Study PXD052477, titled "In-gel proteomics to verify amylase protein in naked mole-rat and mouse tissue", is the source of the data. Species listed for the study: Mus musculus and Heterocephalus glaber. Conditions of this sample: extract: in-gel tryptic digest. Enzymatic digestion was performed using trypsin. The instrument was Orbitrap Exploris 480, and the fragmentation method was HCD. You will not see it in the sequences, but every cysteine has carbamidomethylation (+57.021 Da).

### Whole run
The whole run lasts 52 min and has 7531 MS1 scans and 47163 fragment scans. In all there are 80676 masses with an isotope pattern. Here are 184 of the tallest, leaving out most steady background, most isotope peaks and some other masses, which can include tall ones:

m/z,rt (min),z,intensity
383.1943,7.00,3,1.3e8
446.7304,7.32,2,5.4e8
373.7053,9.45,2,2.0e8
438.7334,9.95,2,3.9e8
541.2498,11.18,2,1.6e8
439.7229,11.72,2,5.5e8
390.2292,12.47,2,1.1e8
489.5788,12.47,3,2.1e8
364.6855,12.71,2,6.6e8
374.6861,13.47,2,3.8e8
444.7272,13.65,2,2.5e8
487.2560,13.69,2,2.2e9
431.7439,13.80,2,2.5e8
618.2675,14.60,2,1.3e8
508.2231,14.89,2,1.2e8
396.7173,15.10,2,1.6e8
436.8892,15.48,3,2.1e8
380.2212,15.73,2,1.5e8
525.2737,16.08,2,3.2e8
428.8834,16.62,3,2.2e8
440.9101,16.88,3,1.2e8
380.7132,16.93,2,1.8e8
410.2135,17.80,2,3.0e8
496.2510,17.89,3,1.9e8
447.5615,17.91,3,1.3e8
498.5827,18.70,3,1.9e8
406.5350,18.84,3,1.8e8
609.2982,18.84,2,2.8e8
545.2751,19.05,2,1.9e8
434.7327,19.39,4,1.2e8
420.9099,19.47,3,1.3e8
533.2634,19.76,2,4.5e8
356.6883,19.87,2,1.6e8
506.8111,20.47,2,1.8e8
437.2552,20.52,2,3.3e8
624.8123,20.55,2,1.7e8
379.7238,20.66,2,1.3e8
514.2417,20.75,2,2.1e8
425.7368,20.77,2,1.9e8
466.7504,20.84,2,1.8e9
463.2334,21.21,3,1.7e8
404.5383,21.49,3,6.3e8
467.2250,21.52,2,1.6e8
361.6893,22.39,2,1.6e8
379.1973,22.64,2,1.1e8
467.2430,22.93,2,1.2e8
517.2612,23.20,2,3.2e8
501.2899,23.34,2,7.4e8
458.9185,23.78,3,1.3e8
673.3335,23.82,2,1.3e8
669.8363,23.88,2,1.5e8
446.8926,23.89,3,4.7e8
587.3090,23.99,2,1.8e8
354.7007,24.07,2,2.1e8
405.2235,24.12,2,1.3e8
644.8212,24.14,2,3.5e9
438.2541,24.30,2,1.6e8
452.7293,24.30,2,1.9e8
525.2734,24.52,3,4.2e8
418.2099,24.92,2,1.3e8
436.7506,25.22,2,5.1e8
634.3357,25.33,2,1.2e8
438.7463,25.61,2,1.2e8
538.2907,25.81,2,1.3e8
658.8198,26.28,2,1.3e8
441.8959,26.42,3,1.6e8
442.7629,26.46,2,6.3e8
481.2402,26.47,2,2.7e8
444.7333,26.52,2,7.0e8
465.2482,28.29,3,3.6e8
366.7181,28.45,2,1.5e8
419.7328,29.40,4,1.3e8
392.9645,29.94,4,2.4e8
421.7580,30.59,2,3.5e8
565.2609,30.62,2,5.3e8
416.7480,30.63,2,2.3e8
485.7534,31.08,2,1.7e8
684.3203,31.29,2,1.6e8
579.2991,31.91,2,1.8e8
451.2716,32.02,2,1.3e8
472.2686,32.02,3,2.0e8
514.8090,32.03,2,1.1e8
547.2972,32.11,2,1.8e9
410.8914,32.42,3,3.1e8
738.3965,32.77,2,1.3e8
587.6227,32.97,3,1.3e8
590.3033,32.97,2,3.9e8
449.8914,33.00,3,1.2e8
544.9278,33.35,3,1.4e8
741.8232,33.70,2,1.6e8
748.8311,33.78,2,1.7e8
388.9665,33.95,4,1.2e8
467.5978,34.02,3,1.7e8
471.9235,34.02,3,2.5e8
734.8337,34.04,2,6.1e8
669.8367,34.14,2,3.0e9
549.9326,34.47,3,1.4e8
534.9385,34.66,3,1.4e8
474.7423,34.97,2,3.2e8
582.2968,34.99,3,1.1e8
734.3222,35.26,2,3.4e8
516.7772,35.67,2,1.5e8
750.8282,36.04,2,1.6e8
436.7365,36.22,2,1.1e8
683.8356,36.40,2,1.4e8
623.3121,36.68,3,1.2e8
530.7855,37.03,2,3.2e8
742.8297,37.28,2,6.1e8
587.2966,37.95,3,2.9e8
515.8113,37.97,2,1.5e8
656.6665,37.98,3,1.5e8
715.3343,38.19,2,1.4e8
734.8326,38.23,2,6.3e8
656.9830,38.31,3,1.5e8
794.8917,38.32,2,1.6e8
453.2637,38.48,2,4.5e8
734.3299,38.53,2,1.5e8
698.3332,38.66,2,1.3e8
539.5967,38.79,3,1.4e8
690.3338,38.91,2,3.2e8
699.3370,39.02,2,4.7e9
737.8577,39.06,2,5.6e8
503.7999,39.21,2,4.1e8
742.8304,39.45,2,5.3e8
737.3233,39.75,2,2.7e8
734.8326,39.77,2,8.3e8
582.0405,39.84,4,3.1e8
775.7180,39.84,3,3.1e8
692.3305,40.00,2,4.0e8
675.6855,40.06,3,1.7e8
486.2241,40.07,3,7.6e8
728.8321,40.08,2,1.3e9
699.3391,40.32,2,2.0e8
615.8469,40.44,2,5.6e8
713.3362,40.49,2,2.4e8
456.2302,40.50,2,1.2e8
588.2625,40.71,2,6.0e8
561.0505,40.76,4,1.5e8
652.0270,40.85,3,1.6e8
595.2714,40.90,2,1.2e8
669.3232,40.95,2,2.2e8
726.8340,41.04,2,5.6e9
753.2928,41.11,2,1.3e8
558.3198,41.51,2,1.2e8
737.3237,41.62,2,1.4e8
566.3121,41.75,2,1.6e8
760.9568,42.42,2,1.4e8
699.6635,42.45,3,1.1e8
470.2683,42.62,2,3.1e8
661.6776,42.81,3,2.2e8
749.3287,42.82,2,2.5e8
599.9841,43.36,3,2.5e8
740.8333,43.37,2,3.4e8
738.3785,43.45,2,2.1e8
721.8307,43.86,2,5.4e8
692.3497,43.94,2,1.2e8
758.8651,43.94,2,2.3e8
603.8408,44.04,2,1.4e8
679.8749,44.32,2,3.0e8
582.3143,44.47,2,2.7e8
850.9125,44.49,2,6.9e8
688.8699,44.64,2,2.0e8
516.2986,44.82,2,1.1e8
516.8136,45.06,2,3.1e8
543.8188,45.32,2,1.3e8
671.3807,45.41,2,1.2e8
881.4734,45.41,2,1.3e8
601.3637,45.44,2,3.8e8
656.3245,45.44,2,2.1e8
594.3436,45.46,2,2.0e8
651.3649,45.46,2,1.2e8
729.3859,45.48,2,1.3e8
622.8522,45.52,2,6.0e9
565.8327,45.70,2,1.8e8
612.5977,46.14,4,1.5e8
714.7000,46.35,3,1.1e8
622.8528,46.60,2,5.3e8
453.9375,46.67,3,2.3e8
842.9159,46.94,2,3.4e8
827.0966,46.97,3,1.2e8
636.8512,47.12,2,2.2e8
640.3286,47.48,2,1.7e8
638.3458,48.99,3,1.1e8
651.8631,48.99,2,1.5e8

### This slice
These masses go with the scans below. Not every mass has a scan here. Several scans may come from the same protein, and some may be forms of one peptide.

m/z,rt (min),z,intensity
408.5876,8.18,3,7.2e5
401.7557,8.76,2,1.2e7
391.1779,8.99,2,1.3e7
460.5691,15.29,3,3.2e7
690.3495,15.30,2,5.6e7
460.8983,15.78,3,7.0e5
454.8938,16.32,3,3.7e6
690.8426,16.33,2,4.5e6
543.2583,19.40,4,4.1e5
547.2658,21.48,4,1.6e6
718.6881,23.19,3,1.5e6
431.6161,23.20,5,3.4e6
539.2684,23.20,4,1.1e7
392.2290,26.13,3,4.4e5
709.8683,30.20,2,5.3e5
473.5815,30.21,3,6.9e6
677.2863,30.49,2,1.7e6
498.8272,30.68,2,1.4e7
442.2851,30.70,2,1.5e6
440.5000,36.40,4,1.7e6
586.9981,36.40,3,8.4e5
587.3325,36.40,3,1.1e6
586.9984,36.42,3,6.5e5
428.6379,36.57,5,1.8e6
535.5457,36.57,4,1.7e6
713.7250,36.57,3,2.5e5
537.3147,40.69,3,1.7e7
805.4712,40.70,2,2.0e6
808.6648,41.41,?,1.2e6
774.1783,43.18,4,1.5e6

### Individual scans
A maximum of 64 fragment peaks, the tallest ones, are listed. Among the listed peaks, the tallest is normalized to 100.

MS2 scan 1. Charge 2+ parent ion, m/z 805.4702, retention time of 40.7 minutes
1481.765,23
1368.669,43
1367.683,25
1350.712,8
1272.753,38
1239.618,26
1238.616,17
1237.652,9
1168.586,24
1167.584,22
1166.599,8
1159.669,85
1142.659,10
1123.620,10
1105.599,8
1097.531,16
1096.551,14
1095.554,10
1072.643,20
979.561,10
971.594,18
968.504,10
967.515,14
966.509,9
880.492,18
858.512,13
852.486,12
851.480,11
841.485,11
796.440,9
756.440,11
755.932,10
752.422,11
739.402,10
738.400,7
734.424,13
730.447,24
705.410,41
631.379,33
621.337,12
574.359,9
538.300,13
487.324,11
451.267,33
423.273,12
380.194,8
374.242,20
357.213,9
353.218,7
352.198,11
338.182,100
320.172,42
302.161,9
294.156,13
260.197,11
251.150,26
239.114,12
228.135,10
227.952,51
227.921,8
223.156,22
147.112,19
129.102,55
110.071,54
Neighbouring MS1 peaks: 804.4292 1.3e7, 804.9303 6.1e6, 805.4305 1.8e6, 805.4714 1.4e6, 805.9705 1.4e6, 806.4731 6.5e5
What it could be:
1. VTHLSTLQVGSLNIK, 0.99
Peak assignments: H immonium 110.07; y1-H2O 129.10; y1 147.11; int. HL-CO 223.16; int. QV 228.14; int. TH 239.11; int. HL 251.15; y2 260.20; b3-H2O 320.17; b3 338.18; int. THL 352.20; y3-NH3 357.21; y3 374.24; a4 423.27; b4 451.27; y4 487.32; b5 538.30; y5 574.36; b6-H2O 621.34; y6 631.38; y13^2 705.41; y7 730.45; b7-H2O 734.42; b7 752.42; y14^2 755.93; y14^2 M+1 756.44; y8-NH3 841.49; y8 858.51; b8 880.49; y9 971.59; b9 979.56; y10 1072.64; b11-H2O 1105.60; b11 1123.62; y11-NH3 1142.66; y11 1159.67; y12 1272.75

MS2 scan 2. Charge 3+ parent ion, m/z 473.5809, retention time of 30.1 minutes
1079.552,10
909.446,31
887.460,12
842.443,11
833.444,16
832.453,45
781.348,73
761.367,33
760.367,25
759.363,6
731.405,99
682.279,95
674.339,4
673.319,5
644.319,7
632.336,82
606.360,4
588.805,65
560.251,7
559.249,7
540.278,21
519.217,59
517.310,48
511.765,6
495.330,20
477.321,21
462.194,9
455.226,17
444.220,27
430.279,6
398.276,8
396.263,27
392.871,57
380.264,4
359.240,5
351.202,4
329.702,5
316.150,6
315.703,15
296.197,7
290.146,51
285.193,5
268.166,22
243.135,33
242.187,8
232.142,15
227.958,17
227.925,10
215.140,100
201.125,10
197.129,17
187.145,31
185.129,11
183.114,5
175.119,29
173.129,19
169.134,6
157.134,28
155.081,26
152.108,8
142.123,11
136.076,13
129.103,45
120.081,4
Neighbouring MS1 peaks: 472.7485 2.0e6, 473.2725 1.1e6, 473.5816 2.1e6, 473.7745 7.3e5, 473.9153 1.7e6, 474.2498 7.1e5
What it could be:
1. LEPGLKVYGGDDR, 0.99
Peak assignments: Y immonium 136.08; int. PG 155.08; y1 175.12; a2 215.14; int. LK 242.19; b2 243.14; int. PGL 268.17; y2 290.15; y11^3 392.87; int. PGLK 396.26; int. GLKV 398.28; y8^2 455.23; y4 462.19; int. PGLKV 495.33; y9^2 511.77; y5 519.22; y10^2 540.28; y11^2 588.81; y12-H2O^2 644.32; y6 682.28; y7 781.35; y8 909.45; y10 1079.55

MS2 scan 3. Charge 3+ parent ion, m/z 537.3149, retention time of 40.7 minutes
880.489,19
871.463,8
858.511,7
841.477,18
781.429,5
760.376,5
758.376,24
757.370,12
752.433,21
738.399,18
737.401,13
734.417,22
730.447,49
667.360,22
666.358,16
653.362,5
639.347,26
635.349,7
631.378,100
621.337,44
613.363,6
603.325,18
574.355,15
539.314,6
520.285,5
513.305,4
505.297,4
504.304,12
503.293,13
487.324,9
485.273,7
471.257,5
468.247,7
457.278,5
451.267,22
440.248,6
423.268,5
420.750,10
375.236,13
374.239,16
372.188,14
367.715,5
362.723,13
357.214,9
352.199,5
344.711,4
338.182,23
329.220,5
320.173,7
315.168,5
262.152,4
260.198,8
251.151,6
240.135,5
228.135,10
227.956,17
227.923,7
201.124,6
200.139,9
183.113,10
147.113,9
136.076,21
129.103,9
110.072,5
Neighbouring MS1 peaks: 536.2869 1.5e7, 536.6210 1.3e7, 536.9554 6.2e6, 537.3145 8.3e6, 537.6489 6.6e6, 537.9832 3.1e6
The same neutral mass as scan 1, in a different charge state and at about the same time. The peaks in common include scan 1's y1, y2, y3, y4, y5, y6, y7 and y8.
What it could be:
1. VTHLSTLQVGSLNIK, 0.99
Peak assignments: H immonium 110.07; y1-H2O 129.10; y1 147.11; b2-H2O 183.11; int. QV-CO 200.14; b2 201.12; int. QV 228.14; int. HL 251.15; y2 260.20; int. SLN 315.17; b6^2 320.17; b3 338.18; int. THL 352.20; y3-NH3 357.21; b7-H2O^2 367.72; int. QVGS 372.19; y3 374.24; y8-H2O^2 420.75; b4 451.27; y4 487.32; b5-H2O 520.29; y5 574.36; y6-H2O 613.36; b6-H2O 621.34; y6 631.38; b6 639.35; b13-NH3^2 667.36; y7 730.45; b7-H2O 734.42; b7 752.43; y8-NH3 841.48; y8 858.51; b8 880.49
Probably co-isolated: KLEAAEDIAYQLSR, 3+, precursor 536.29. Ions: y2 262.15; y3 375.24; y4 503.29; b5 513.31; y5 666.36; b7 757.37

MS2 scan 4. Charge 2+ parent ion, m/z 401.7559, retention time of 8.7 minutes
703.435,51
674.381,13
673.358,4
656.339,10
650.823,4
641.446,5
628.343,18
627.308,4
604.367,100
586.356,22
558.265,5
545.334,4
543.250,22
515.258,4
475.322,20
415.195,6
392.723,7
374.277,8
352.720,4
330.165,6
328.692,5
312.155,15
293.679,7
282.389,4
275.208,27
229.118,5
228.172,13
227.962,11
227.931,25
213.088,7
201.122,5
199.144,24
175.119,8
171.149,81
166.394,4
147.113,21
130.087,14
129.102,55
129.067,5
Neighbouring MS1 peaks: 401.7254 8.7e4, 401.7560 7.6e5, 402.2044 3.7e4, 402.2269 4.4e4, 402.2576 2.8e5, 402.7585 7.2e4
What it could be:
1. VVETVKK, 0.99
Peak assignments: y1-H2O 129.10; y1-NH3 130.09; y1 147.11; a2 171.15; b2 199.14; int. TV 201.12; int. VK 228.17; int. VE 229.12; y2 275.21; y5-H2O^2 293.68; int. VET-H2O 312.16; int. VET 330.17; y3 374.28; y4 475.32; y5-H2O 586.36; y5 604.37; y6 703.44

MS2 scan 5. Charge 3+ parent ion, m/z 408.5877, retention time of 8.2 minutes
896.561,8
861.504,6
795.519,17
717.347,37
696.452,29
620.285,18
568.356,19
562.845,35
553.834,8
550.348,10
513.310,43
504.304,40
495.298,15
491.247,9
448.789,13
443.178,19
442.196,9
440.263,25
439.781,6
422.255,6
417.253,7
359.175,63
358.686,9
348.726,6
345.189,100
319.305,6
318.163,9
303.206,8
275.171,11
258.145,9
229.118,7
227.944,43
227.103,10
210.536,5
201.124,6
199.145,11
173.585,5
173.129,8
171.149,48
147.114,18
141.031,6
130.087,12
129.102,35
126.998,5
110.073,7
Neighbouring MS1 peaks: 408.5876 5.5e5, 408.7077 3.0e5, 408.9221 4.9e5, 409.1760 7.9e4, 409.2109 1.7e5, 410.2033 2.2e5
Relative to scan 4, this peptide measures about 421.24 Da heavier. Shared peaks include scan 4's b2 and y1. Moved by the same mass: scan 4's y2 to 696.45 (y6 here), y3 to 795.52 (y7 here), y4 to 896.56 (y8 here).
What it could be:
1. VVETVKKHGVK, 0.99
Peak assignments: H immonium 110.07; y1-H2O 129.10; y1-NH3 130.09; y1 147.11; a2 171.15; int. TV-CO 173.13; b2 199.15; int. TV 201.12; int. VE 229.12; y3 303.21; y6^2 348.73; y4-H2O 422.26; y8-H2O^2 439.78; y4 440.26; y8^2 448.79; y9-H2O^2 504.30; y9^2 513.31; y10-H2O^2 553.83; y10^2 562.85; y5 568.36; y6 696.45; y7 795.52; y8 896.56

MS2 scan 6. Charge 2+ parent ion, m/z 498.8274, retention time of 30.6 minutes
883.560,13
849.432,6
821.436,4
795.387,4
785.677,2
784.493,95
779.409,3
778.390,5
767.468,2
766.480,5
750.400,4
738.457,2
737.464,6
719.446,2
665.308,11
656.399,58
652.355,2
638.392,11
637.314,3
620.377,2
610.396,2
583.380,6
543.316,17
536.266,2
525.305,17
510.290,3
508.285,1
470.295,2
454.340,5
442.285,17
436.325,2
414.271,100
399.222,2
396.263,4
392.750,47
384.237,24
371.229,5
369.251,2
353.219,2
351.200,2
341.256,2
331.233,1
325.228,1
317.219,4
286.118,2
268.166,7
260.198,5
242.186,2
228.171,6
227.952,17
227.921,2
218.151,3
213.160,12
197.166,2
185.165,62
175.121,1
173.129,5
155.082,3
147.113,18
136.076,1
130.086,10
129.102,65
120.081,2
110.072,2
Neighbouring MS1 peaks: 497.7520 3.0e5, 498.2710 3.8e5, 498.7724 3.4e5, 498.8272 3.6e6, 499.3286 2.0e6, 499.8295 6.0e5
What it could be:
1. LVKLEPGLK, 0.99
Peak assignments: y1-H2O 129.10; y1-NH3 130.09; y1 147.11; int. PG 155.08; a2 185.17; b2 213.16; int. VK 228.17; y2-H2O 242.19; y2 260.20; int. PGL 268.17; y3 317.22; b3 341.26; int. KLE-H2O 353.22; int. KLE 371.23; y7-NH3^2 384.24; y7^2 392.75; y4-H2O 396.26; y4 414.27; b4-H2O 436.33; y8^2 442.29; b4 454.34; int. VKLE 470.30; y5-H2O 525.31; y5 543.32; b5 583.38; y6-H2O 638.39; y6 656.40; b7-H2O 719.45; y7-H2O 766.48; y7-NH3 767.47; y7 784.49; y8 883.56

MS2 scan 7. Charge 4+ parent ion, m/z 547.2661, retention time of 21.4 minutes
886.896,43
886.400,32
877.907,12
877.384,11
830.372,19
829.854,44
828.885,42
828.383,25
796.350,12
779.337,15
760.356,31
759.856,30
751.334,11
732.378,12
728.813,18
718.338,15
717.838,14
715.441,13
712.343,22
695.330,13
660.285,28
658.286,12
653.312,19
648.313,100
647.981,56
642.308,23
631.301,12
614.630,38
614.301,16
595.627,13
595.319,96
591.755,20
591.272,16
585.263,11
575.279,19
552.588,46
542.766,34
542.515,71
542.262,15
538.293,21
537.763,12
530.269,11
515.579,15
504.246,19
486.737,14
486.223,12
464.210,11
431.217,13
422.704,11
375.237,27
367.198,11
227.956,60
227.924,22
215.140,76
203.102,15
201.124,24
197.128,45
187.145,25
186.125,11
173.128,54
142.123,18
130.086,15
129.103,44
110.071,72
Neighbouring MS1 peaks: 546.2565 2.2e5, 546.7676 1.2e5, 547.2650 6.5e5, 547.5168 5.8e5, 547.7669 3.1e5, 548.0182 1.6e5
What it could be:
1. LTTVLTTHHHW(+31.99)DHAGGNEK, 0.85
Peak assignments: H immonium 110.07; y1-H2O 129.10; y1-NH3 130.09; a2 187.15; b2-H2O 197.13; b2 215.14; y5 504.25; precursor-H2O^4 542.77; y6 575.28; y15^3 591.27; y10^2 591.76; y11^2 660.29; y7 712.34; y12^2 728.81; y13^2 779.34; y14^2 829.85; y15-H2O^2 877.38; y15^2 886.40; y15^2 M+1 886.90

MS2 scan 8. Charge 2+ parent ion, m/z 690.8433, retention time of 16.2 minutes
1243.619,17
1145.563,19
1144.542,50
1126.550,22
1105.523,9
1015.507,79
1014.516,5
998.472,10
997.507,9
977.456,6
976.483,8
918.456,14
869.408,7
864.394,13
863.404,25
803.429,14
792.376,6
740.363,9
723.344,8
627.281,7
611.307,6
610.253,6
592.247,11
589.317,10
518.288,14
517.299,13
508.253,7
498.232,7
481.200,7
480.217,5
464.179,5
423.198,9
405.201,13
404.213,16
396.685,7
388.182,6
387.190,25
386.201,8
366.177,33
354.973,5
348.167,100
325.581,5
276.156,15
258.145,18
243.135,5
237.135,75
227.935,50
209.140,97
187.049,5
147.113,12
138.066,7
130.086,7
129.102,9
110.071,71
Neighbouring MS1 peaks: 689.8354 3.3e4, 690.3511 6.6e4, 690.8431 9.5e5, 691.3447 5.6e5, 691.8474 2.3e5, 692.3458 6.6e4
What it could be:
1. HVEPNNTAIQ(+0.98)EK, 0.65
2. HVEPN(+0.98)NTAIQEK, 0.25
Peak assignments for the leading candidate: H immonium 110.07; y1-H2O 129.10; y1-NH3 130.09; y1 147.11; a2 209.14; b2 237.14; int. IQ(+0.98) 243.14; y2-H2O 258.15; y2 276.16; b3-H2O 348.17; b3 366.18; y3-H2O 387.19; b7^2 396.69; y3 405.20; b8-H2O^2 423.20; int. PNNTA 498.23; y9^2 508.25; y4 518.29; y5 589.32; b7 792.38; b8 863.40; y8 918.46; b9 976.48; y9-H2O 997.51; y9-NH3 998.47; y9 1015.51; b10 1105.52; y10-H2O 1126.55; y10 1144.54; y11 1243.62

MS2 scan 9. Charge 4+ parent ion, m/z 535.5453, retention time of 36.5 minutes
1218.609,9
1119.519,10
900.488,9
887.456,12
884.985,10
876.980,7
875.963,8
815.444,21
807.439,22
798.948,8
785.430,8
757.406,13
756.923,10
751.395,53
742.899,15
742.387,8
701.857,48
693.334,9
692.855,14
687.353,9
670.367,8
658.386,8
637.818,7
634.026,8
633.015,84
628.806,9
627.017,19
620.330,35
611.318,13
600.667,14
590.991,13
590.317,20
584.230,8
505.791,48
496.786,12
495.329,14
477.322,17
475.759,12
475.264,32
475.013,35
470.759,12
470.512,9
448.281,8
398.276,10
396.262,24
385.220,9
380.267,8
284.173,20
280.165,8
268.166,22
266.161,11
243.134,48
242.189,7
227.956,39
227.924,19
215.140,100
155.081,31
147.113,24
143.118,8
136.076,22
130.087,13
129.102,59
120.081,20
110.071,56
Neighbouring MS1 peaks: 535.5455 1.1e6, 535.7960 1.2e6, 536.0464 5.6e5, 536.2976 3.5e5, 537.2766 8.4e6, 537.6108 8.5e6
Against scan 2, the neutral mass is about 720.43 Da heavier. Recurring here: scan 2's b2. Moved by the same mass, divided by the ion's charge: scan 2's y8^2 to 815.44 (y15^2 here), y10^2 to 900.49 (y17^2 here), y11^3 to 633.02 (y18^3 here).
What it could be:
1. LEPGLKVYGGDDRIGALTHK, 0.99
Peak assignments: H immonium 110.07; y1-H2O 129.10; y1-NH3 130.09; Y immonium 136.08; y1 147.11; int. PG 155.08; a2 215.14; int. LK 242.19; b2 243.13; y2-H2O 266.16; int. PGL 268.17; y2 284.17; y3 385.22; int. PGLK 396.26; int. GLKV 398.28; y8^2 448.28; b9-NH3^2 470.76; y18^4 475.01; y18^4 M+1 475.26; int. PGLKV 495.33; y9-H2O^2 496.79; y9^2 505.79; y17^3 600.67; y12-H2O^2 611.32; y12^2 620.33; y18^3 633.02; y13-H2O^2 692.86; y13^2 701.86; y14-H2O^2 742.39; y14^2 751.40; b14^2 757.41; y15^2 815.44; y17^2 900.49

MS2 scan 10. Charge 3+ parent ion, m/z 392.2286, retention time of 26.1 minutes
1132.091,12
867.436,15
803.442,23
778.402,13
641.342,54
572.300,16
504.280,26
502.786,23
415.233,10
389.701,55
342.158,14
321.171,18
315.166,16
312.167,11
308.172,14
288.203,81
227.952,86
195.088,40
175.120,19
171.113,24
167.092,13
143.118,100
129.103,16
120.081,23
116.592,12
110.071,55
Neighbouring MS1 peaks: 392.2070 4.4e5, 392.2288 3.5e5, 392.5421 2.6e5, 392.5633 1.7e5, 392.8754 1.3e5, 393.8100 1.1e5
What it could be:
1. GILLHHTDLR, 0.99
Peak assignments: H immonium 110.07; a2 143.12; b2 171.11; y1 175.12; y2 288.20; y5-H2O^2 312.17; y5^2 321.17; y6^2 389.70; y8^2 502.79; y4 504.28; y5 641.34; y6 778.40

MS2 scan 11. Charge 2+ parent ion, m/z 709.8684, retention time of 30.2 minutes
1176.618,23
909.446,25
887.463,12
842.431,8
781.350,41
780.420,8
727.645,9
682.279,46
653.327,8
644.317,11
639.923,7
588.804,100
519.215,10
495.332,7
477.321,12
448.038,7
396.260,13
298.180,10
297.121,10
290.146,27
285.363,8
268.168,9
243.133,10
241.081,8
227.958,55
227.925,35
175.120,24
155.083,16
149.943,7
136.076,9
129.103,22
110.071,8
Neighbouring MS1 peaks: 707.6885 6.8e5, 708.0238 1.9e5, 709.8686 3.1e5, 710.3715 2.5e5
Same neutral mass as scan 2, at another charge and at about the same time. Recurring here: scan 2's b2, y1, y2, y5, y6, y7, y8 and y11^2.
What it could be:
1. LEPGLKVYGGDDR, 0.99
Peak assignments: Y immonium 136.08; int. PG 155.08; y1 175.12; b2 243.13; int. PGL 268.17; y2 290.15; int. PGLK 396.26; int. PGLKV 495.33; y5 519.22; y11^2 588.80; y12-H2O^2 644.32; y12^2 653.33; y6 682.28; y7 781.35; y8 909.45; y11 1176.62

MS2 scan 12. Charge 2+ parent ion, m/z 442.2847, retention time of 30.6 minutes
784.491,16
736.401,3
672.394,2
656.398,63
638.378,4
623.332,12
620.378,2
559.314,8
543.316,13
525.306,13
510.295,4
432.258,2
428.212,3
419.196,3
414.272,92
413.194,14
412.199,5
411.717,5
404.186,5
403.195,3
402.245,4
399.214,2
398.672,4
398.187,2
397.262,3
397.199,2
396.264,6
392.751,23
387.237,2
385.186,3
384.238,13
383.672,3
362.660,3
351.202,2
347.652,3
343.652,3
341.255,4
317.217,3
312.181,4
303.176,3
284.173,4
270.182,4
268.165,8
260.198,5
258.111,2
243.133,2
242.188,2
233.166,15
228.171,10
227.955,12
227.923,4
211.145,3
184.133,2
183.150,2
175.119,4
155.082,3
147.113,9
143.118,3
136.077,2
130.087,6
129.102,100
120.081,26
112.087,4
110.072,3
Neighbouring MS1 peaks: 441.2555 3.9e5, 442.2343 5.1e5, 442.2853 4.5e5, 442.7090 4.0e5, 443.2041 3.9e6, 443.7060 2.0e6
Compared with scan 6, this peptide measures about 113.09 Da lighter. The two peak together, so the shorter may have broken off the longer in the ion source. Recurring here: that scan's y1, y2, y3, y4, y5, y6, y7 and y7^2. Moved by the same mass: that scan's b3 to 228.17 (b2 here), b4 to 341.26 (b3 here).
What it could be:
1. VKLEPGLK, 0.99
Peak assignments: y1-H2O 129.10; y1-NH3 130.09; y1 147.11; int. PG 155.08; b2-NH3 211.15; b2 228.17; y2-H2O 242.19; int. LE 243.13; y2 260.20; int. PGL 268.17; y3 317.22; b3 341.26; y7-NH3^2 384.24; y7^2 392.75; y4-H2O 396.26; y4 414.27; y5-H2O 525.31; y5 543.32; y6 656.40; y7 784.49

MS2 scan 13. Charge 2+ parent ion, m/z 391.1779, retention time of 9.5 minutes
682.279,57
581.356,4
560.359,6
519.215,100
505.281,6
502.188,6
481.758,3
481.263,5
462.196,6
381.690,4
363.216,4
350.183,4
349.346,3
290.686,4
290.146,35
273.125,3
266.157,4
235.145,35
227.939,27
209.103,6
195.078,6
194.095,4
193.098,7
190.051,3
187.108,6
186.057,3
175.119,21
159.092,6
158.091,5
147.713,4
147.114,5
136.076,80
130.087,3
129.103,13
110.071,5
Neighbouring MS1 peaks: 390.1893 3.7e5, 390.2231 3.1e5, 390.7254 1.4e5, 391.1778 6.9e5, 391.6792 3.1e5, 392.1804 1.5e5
Against scan 2, this peptide measures about 637.38 Da lighter. Recurring here: that scan's y1, y2, y4, y5 and y6.
What it could be:
1. VYGGDDR, 0.99
Peak assignments: Y immonium 136.08; y1-NH3 158.09; y1 175.12; a2 235.15; y2 290.15; y4 462.20; y5-NH3 502.19; y5 519.22; y6 682.28

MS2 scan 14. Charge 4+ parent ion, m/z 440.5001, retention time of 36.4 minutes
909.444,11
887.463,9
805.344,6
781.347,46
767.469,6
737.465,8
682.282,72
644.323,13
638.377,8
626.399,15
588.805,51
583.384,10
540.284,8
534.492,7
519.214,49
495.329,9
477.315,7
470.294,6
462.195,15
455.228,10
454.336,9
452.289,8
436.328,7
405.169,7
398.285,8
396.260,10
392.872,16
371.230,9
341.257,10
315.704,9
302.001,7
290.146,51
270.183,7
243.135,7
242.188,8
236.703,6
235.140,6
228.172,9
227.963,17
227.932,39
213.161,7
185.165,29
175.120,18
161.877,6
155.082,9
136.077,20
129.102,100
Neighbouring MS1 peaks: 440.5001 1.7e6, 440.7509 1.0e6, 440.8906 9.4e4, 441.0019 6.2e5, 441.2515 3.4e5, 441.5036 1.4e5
Against scan 11, this peptide measures about 340.25 Da heavier. The peaks in common include that scan's y1, y2, y5, y6, y7, y8 and y11^2. Shifted by that mass: scan 11's b2 to 583.38 (b5 here).
What it could be:
1. LVKLEPGLKVYGGDDR, 0.99
Peak assignments: Y immonium 136.08; int. PG 155.08; y1 175.12; a2 185.17; b2 213.16; int. VK 228.17; int. KL 242.19; int. LE 243.14; y2 290.15; b3 341.26; int. KLE 371.23; y11^3 392.87; int. PGLK 396.26; y3 405.17; b4-H2O 436.33; b4 454.34; y8^2 455.23; y4 462.20; int. PGLKV 495.33; y5 519.21; y10^2 540.28; b5 583.38; y11^2 588.81; y12-H2O^2 644.32; y6 682.28; b7 737.47; y7 781.35; y8 909.44

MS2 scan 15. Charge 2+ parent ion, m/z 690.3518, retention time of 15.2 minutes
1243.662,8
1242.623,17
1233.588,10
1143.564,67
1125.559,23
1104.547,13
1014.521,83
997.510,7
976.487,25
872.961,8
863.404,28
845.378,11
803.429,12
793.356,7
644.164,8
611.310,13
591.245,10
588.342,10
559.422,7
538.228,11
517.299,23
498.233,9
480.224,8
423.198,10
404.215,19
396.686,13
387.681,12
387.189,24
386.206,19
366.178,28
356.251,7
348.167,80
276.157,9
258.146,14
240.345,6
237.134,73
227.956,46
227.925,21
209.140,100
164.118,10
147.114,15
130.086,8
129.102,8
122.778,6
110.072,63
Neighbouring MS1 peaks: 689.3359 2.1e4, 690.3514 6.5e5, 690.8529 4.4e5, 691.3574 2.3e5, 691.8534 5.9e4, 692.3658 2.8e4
What it could be:
1. HVEPNNTAIQEK, 0.99
Peak assignments: H immonium 110.07; y1-H2O 129.10; y1-NH3 130.09; y1 147.11; a2 209.14; b2 237.13; y2-H2O 258.15; y2 276.16; b3-H2O 348.17; b3 366.18; y3-H2O 386.21; y3-NH3 387.19; b7-H2O^2 387.68; b7^2 396.69; y3 404.22; b8-H2O^2 423.20; int. PNNTA 498.23; y4 517.30; y5 588.34; y7 803.43; b8 863.40; b9 976.49; y9-NH3 997.51; y9 1014.52; b10 1104.55; y10-H2O 1125.56; y10 1143.56; b11 1233.59; y11 1242.62

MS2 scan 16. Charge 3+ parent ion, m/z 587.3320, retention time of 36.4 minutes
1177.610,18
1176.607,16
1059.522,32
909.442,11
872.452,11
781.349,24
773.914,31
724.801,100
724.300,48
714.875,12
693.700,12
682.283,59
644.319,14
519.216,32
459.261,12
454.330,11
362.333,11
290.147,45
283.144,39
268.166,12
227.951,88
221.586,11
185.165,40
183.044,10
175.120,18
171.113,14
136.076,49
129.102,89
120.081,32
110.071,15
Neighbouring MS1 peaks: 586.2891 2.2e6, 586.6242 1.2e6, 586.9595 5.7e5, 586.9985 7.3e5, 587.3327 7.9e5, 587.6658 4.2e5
What it could be:
1. LVKLEPGLKVYGGDDR at M+1, 0.99
Peak assignments: Y immonium 136.08; y1 175.12; a2 185.17; int. PGL 268.17; y2 290.15; y5 519.22; y12-H2O^2 644.32; y6 682.28; y14^2 773.91; y7 781.35; y8 909.44; y11 1176.61; y11 M+1 1177.61

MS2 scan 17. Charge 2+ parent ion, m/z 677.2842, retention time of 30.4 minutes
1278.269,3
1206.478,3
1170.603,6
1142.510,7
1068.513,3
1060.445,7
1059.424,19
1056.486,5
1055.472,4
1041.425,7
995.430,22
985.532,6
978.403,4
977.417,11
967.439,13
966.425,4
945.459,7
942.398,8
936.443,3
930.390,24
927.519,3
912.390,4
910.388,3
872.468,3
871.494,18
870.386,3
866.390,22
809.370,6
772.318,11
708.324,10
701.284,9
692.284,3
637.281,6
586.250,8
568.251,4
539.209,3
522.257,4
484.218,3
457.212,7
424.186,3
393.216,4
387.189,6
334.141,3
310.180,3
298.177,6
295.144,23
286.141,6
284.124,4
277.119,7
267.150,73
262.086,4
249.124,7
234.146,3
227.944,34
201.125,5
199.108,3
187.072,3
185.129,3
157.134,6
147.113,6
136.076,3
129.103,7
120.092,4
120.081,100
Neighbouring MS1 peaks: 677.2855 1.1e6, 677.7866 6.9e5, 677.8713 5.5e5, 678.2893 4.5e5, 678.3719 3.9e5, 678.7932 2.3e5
What it could be:
1. FFEGTADEM(+15.99)YK, 0.90
Peak assignments: F immonium 120.08; y1-H2O 129.10; Y immonium 136.08; y1 147.11; int. EG 187.07; int. FE-CO 249.12; a2 267.15; int. FE 277.12; b2 295.14; y2 310.18; int. FEG 334.14; y3-CH4SO 393.22; b3 424.19; y3 457.21; y4-CH4SO 522.26; y4-H2O 568.25; y4 586.25; y5-CH4SO 637.28; y5 701.28; y6-CH4SO 708.32; y6 772.32; y7-CH4SO 809.37; y8-CH4SO 866.39; y8-H2O 912.39; y8 930.39; y9-CH4SO 995.43; y9-H2O 1041.43; y9 1059.42; y10 1206.48

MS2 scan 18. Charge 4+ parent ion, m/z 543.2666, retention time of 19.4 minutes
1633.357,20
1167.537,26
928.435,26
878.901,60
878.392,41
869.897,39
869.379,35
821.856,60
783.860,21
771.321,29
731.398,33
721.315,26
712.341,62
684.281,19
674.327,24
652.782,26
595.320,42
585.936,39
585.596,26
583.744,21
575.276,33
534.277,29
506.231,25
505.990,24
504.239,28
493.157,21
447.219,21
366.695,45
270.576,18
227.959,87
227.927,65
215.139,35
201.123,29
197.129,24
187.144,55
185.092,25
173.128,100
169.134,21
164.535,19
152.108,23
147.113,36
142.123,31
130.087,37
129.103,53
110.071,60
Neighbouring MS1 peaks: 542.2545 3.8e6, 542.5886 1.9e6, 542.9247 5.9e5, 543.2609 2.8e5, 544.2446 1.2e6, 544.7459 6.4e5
Relative to scan 7, this peptide measures about 16.00 Da lighter. The peaks in common include that scan's b2, y5, y6 and y7. Shifted by that mass, divided by the ion's charge: that scan's y10^2 to 583.74, y13^2 to 771.32, y14^2 to 821.86, y15^2 to 878.39, y15^3 to 585.94.
What it could be:
1. LTTVLTTHHHW(+15.99)DHAGGNEK, 0.65
Peak assignments: H immonium 110.07; y1-H2O 129.10; y1-NH3 130.09; y1 147.11; int. TV-CO 173.13; a2 187.14; b2-H2O 197.13; int. TV 201.12; b2 215.14; y4 447.22; y5 504.24; y6 575.28; y10^2 583.74; y15^3 585.94; y7 712.34; y13^2 771.32; y14^2 821.86; y15-H2O^2 869.38; y15-NH3^2 869.90; y15^2 878.39; y15^2 M+1 878.90

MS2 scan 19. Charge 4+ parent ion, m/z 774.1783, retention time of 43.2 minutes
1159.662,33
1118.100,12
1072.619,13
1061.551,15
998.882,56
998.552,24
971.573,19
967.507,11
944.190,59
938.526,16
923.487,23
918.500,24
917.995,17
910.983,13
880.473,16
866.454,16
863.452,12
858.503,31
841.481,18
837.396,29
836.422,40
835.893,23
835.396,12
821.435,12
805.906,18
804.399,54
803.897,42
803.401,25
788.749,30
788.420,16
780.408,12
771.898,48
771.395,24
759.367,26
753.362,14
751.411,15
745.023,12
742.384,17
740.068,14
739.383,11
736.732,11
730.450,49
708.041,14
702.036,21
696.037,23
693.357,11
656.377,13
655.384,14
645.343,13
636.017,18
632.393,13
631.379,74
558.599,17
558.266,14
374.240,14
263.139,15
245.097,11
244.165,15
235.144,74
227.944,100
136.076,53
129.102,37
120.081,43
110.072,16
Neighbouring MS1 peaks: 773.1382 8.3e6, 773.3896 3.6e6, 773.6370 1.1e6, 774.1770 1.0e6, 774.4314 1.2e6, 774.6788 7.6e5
What it could be:
1. VYGGDDRIGALTHKVTHLSTLQVGSLNIK at M+1, 0.90
Peak assignments: H immonium 110.07; y1-H2O 129.10; Y immonium 136.08; a2 235.14; y4^2 244.17; b2 263.14; y3 374.24; y6 631.38; b18^3 645.34; b20^3 708.04; y7 730.45; b14^2 742.38; b22^3 788.42; b22^3 M+1 788.75; b23^3 821.44; y8-NH3 841.48; y8 858.50; b17^2 910.98; y27^3 944.19; b18^2 967.51; y9 971.57; y28^3 998.55; y28^3 M+1 998.88; b20^2 1061.55; y10 1072.62; b21^2 1118.10; y11 1159.66

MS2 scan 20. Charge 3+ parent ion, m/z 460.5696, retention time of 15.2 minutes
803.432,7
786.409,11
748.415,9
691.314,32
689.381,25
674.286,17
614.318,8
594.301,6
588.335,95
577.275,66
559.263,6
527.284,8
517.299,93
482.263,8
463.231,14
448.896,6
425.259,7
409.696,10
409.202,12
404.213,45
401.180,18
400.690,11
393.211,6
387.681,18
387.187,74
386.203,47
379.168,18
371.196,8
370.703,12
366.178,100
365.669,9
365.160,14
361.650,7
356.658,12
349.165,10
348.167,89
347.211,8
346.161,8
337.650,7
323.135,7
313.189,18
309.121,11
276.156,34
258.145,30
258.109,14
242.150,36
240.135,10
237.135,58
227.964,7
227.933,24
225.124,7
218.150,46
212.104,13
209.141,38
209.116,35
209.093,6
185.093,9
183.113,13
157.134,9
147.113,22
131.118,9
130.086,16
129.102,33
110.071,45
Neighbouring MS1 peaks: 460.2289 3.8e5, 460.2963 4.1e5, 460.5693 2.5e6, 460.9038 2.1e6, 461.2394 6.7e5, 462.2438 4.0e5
Same neutral mass as scan 15, in a different charge state and at about the same time. The peaks in common include that scan's b2, b3, y1, y2, y3, y4, y5 and y7.
What it could be:
1. HVEPNNTAIQEK, 0.99
Peak assignments: H immonium 110.07; y1-H2O 129.10; y1-NH3 130.09; y1 147.11; a2 209.14; int. PN 212.10; b2 237.14; int. IQ 242.15; int. QE 258.11; y2-H2O 258.15; y2 276.16; int. AIQ 313.19; b6-NH3^2 337.65; b6^2 346.16; b3-H2O 348.17; b3 366.18; int. IQE 371.20; y3-H2O 386.20; y3-NH3 387.19; b7-H2O^2 387.68; y7-H2O^2 393.21; int. NNTA 401.18; y3 404.21; b4 463.23; y4 517.30; b5-H2O 559.26; b5 577.28; y5 588.34; b6-NH3 674.29; y6 689.38; b6 691.31; y7-NH3 786.41; y7 803.43

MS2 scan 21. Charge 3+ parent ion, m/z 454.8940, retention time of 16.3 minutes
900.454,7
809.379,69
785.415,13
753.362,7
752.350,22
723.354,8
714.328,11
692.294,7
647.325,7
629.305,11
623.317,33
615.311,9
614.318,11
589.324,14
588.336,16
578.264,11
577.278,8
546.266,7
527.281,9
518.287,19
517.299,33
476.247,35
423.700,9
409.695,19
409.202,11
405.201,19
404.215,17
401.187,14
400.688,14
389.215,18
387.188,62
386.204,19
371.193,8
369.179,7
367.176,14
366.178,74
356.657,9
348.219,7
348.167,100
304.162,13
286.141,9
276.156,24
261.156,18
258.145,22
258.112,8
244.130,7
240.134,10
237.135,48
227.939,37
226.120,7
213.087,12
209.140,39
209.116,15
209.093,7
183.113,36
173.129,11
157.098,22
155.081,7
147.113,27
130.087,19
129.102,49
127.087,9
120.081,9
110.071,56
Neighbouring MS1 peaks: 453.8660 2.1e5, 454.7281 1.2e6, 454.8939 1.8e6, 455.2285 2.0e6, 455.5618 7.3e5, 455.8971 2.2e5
Against scan 20, the neutral mass is about 17.03 Da lighter. The peaks in common include that scan's b2, b3, b5, y1, y2, y3, y4 and y5.
What it could be:
1. HVEPNN(-17.03)TAIQEK, 0.50
2. HVEPN(-17.03)NTAIQEK, 0.20
Peak assignments for the leading candidate: H immonium 110.07; y1-H2O 129.10; y1-NH3 130.09; y1 147.11; a2 209.14; b2 237.14; y2-H2O 258.15; y2 276.16; b3-H2O 348.17; b3 366.18; int. IQE 371.19; y3-H2O 386.20; y3-NH3 387.19; y3 404.22; y4 517.30; b5 577.28; y5 588.34

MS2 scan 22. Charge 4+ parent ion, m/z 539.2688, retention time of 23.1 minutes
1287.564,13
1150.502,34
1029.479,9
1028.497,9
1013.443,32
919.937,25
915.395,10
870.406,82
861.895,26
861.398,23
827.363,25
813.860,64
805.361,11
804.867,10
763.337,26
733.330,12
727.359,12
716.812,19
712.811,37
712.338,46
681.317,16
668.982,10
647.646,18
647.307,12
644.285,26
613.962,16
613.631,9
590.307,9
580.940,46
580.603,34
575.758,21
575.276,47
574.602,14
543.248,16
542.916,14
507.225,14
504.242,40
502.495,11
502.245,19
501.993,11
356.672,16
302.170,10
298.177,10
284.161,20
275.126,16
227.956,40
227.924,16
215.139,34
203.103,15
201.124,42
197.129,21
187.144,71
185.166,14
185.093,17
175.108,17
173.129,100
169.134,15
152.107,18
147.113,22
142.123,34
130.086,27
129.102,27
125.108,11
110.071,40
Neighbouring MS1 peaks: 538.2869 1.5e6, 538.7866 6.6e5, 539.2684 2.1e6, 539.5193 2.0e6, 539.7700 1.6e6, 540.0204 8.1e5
Relative to scan 7, this peptide measures about 31.99 Da lighter. The peaks in common include that scan's b2, y5, y6 and y7. Moved by the same mass, divided by the ion's charge: scan 7's y10^2 to 575.76, y11^2 to 644.29, y12^2 to 712.81, y13^2 to 763.34, y14^2 to 813.86.
What it could be:
1. LTTVLTTHHHWDHAGGNEK, 0.99
Peak assignments: H immonium 110.07; y1-H2O 129.10; y1-NH3 130.09; y1 147.11; int. TV-CO 173.13; int. TT-CO 175.11; int. TT-H2O 185.09; a2 187.14; b2-H2O 197.13; int. TV 201.12; int. TT 203.10; b2 215.14; int. HH 275.13; int. TTV-H2O 284.16; b3-H2O 298.18; int. TTV 302.17; y7^2 356.67; y5 504.24; y9^2 507.23; y14^3 542.92; y14^3 M+1 543.25; y6 575.28; y10^2 575.76; y15^3 580.60; y15^3 M+1 580.94; y16^3 613.63; y16^3 M+1 613.96; y11^2 644.29; y17^3 647.31; y17^3 M+1 647.65; y7 712.34; y12^2 712.81; y13^2 763.34; y14^2 813.86; y8 827.36; y15-H2O^2 861.40; y15-NH3^2 861.90; y15^2 870.41; y16^2 919.94; y9 1013.44; y10 1150.50; y11 1287.56

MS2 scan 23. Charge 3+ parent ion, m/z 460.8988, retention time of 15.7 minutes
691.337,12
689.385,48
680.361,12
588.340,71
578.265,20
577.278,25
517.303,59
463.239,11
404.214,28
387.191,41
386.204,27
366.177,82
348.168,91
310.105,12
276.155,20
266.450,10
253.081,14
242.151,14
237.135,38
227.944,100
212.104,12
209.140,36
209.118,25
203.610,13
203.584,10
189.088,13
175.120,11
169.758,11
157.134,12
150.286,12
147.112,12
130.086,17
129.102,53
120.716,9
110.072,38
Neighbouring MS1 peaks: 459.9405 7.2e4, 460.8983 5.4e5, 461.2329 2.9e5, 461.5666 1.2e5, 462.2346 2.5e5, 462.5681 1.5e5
What it could be:
1. HVEPNN(+0.98)TAIQEK, 0.45
2. HVEPN(+0.98)NTAIQEK, 0.40
Peak assignments for the leading candidate: H immonium 110.07; y1-H2O 129.10; y1-NH3 130.09; y1 147.11; a2 209.14; int. PN 212.10; b2 237.14; int. IQ 242.15; y2 276.16; b3-H2O 348.17; b3 366.18; y3-H2O 386.20; y3-NH3 387.19; y3 404.21; b4 463.24; y4 517.30; b5 577.28; y5 588.34; y6 689.39

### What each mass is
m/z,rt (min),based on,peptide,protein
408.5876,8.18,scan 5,VVETVKKHGVK,Hagh
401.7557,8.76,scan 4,VVETVKK,Hagh
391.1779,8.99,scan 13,VYGGDDR,Hagh
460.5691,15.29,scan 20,HVEPNNTAIQEK,Hagh
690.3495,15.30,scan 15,HVEPNNTAIQEK,Hagh
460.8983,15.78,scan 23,HVEPNN(+0.98)TAIQEK (uncertain),Hagh
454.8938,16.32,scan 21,HVEPNN(-17.03)TAIQEK (uncertain),"Hagh, if the peptide is right"
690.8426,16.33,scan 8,HVEPNNTAIQ(+0.98)EK (site uncertain),Hagh
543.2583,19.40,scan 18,LTTVLTTHHHW(+15.99)DHAGGNEK (uncertain),"Hagh, if the peptide is right"
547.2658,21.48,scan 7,LTTVLTTHHHW(+31.99)DHAGGNEK,Hagh
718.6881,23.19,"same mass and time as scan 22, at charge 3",LTTVLTTHHHWDHAGGNEK,Hagh
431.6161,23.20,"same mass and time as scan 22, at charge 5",LTTVLTTHHHWDHAGGNEK,Hagh
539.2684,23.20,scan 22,LTTVLTTHHHWDHAGGNEK,Hagh
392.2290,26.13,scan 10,GILLHHTDLR,Hagh
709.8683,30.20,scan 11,LEPGLKVYGGDDR,Hagh
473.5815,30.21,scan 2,LEPGLKVYGGDDR,Hagh
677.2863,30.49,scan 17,FFEGTADEM(+15.99)YK,Hagh
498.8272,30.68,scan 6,LVKLEPGLK,Hagh
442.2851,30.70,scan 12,VKLEPGLK,Hagh
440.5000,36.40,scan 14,LVKLEPGLKVYGGDDR,Hagh
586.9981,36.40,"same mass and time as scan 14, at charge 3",LVKLEPGLKVYGGDDR,Hagh
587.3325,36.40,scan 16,LVKLEPGLKVYGGDDR at M+1,Hagh
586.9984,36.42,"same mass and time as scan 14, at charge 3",LVKLEPGLKVYGGDDR,Hagh
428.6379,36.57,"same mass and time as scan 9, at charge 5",LEPGLKVYGGDDRIGALTHK,Hagh
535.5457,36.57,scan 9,LEPGLKVYGGDDRIGALTHK,Hagh
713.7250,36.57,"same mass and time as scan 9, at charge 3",LEPGLKVYGGDDRIGALTHK,Hagh
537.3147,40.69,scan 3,VTHLSTLQVGSLNIK,Hagh
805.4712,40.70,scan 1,VTHLSTLQVGSLNIK,Hagh
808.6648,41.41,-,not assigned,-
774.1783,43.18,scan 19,VYGGDDRIGALTHKVTHLSTLQVGSLNIK at M+1,Hagh

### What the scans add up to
- Scans 1, 2, 3, 4, 5, 6, 7, 8, 9, 10, 11, 12, 13, 14, 15, 16, 17, 19, 20, 22 and 23: 14 peptides of Hydroxyacylglutathione hydrolase, mitochondrial (Hagh, A0A0A7HSI1, Heterocephalus glaber). These scans cover residues 31-40, 85-152, 193-203 and 234-245 of its 309 residues. Scans 18 and 21 may belong here too.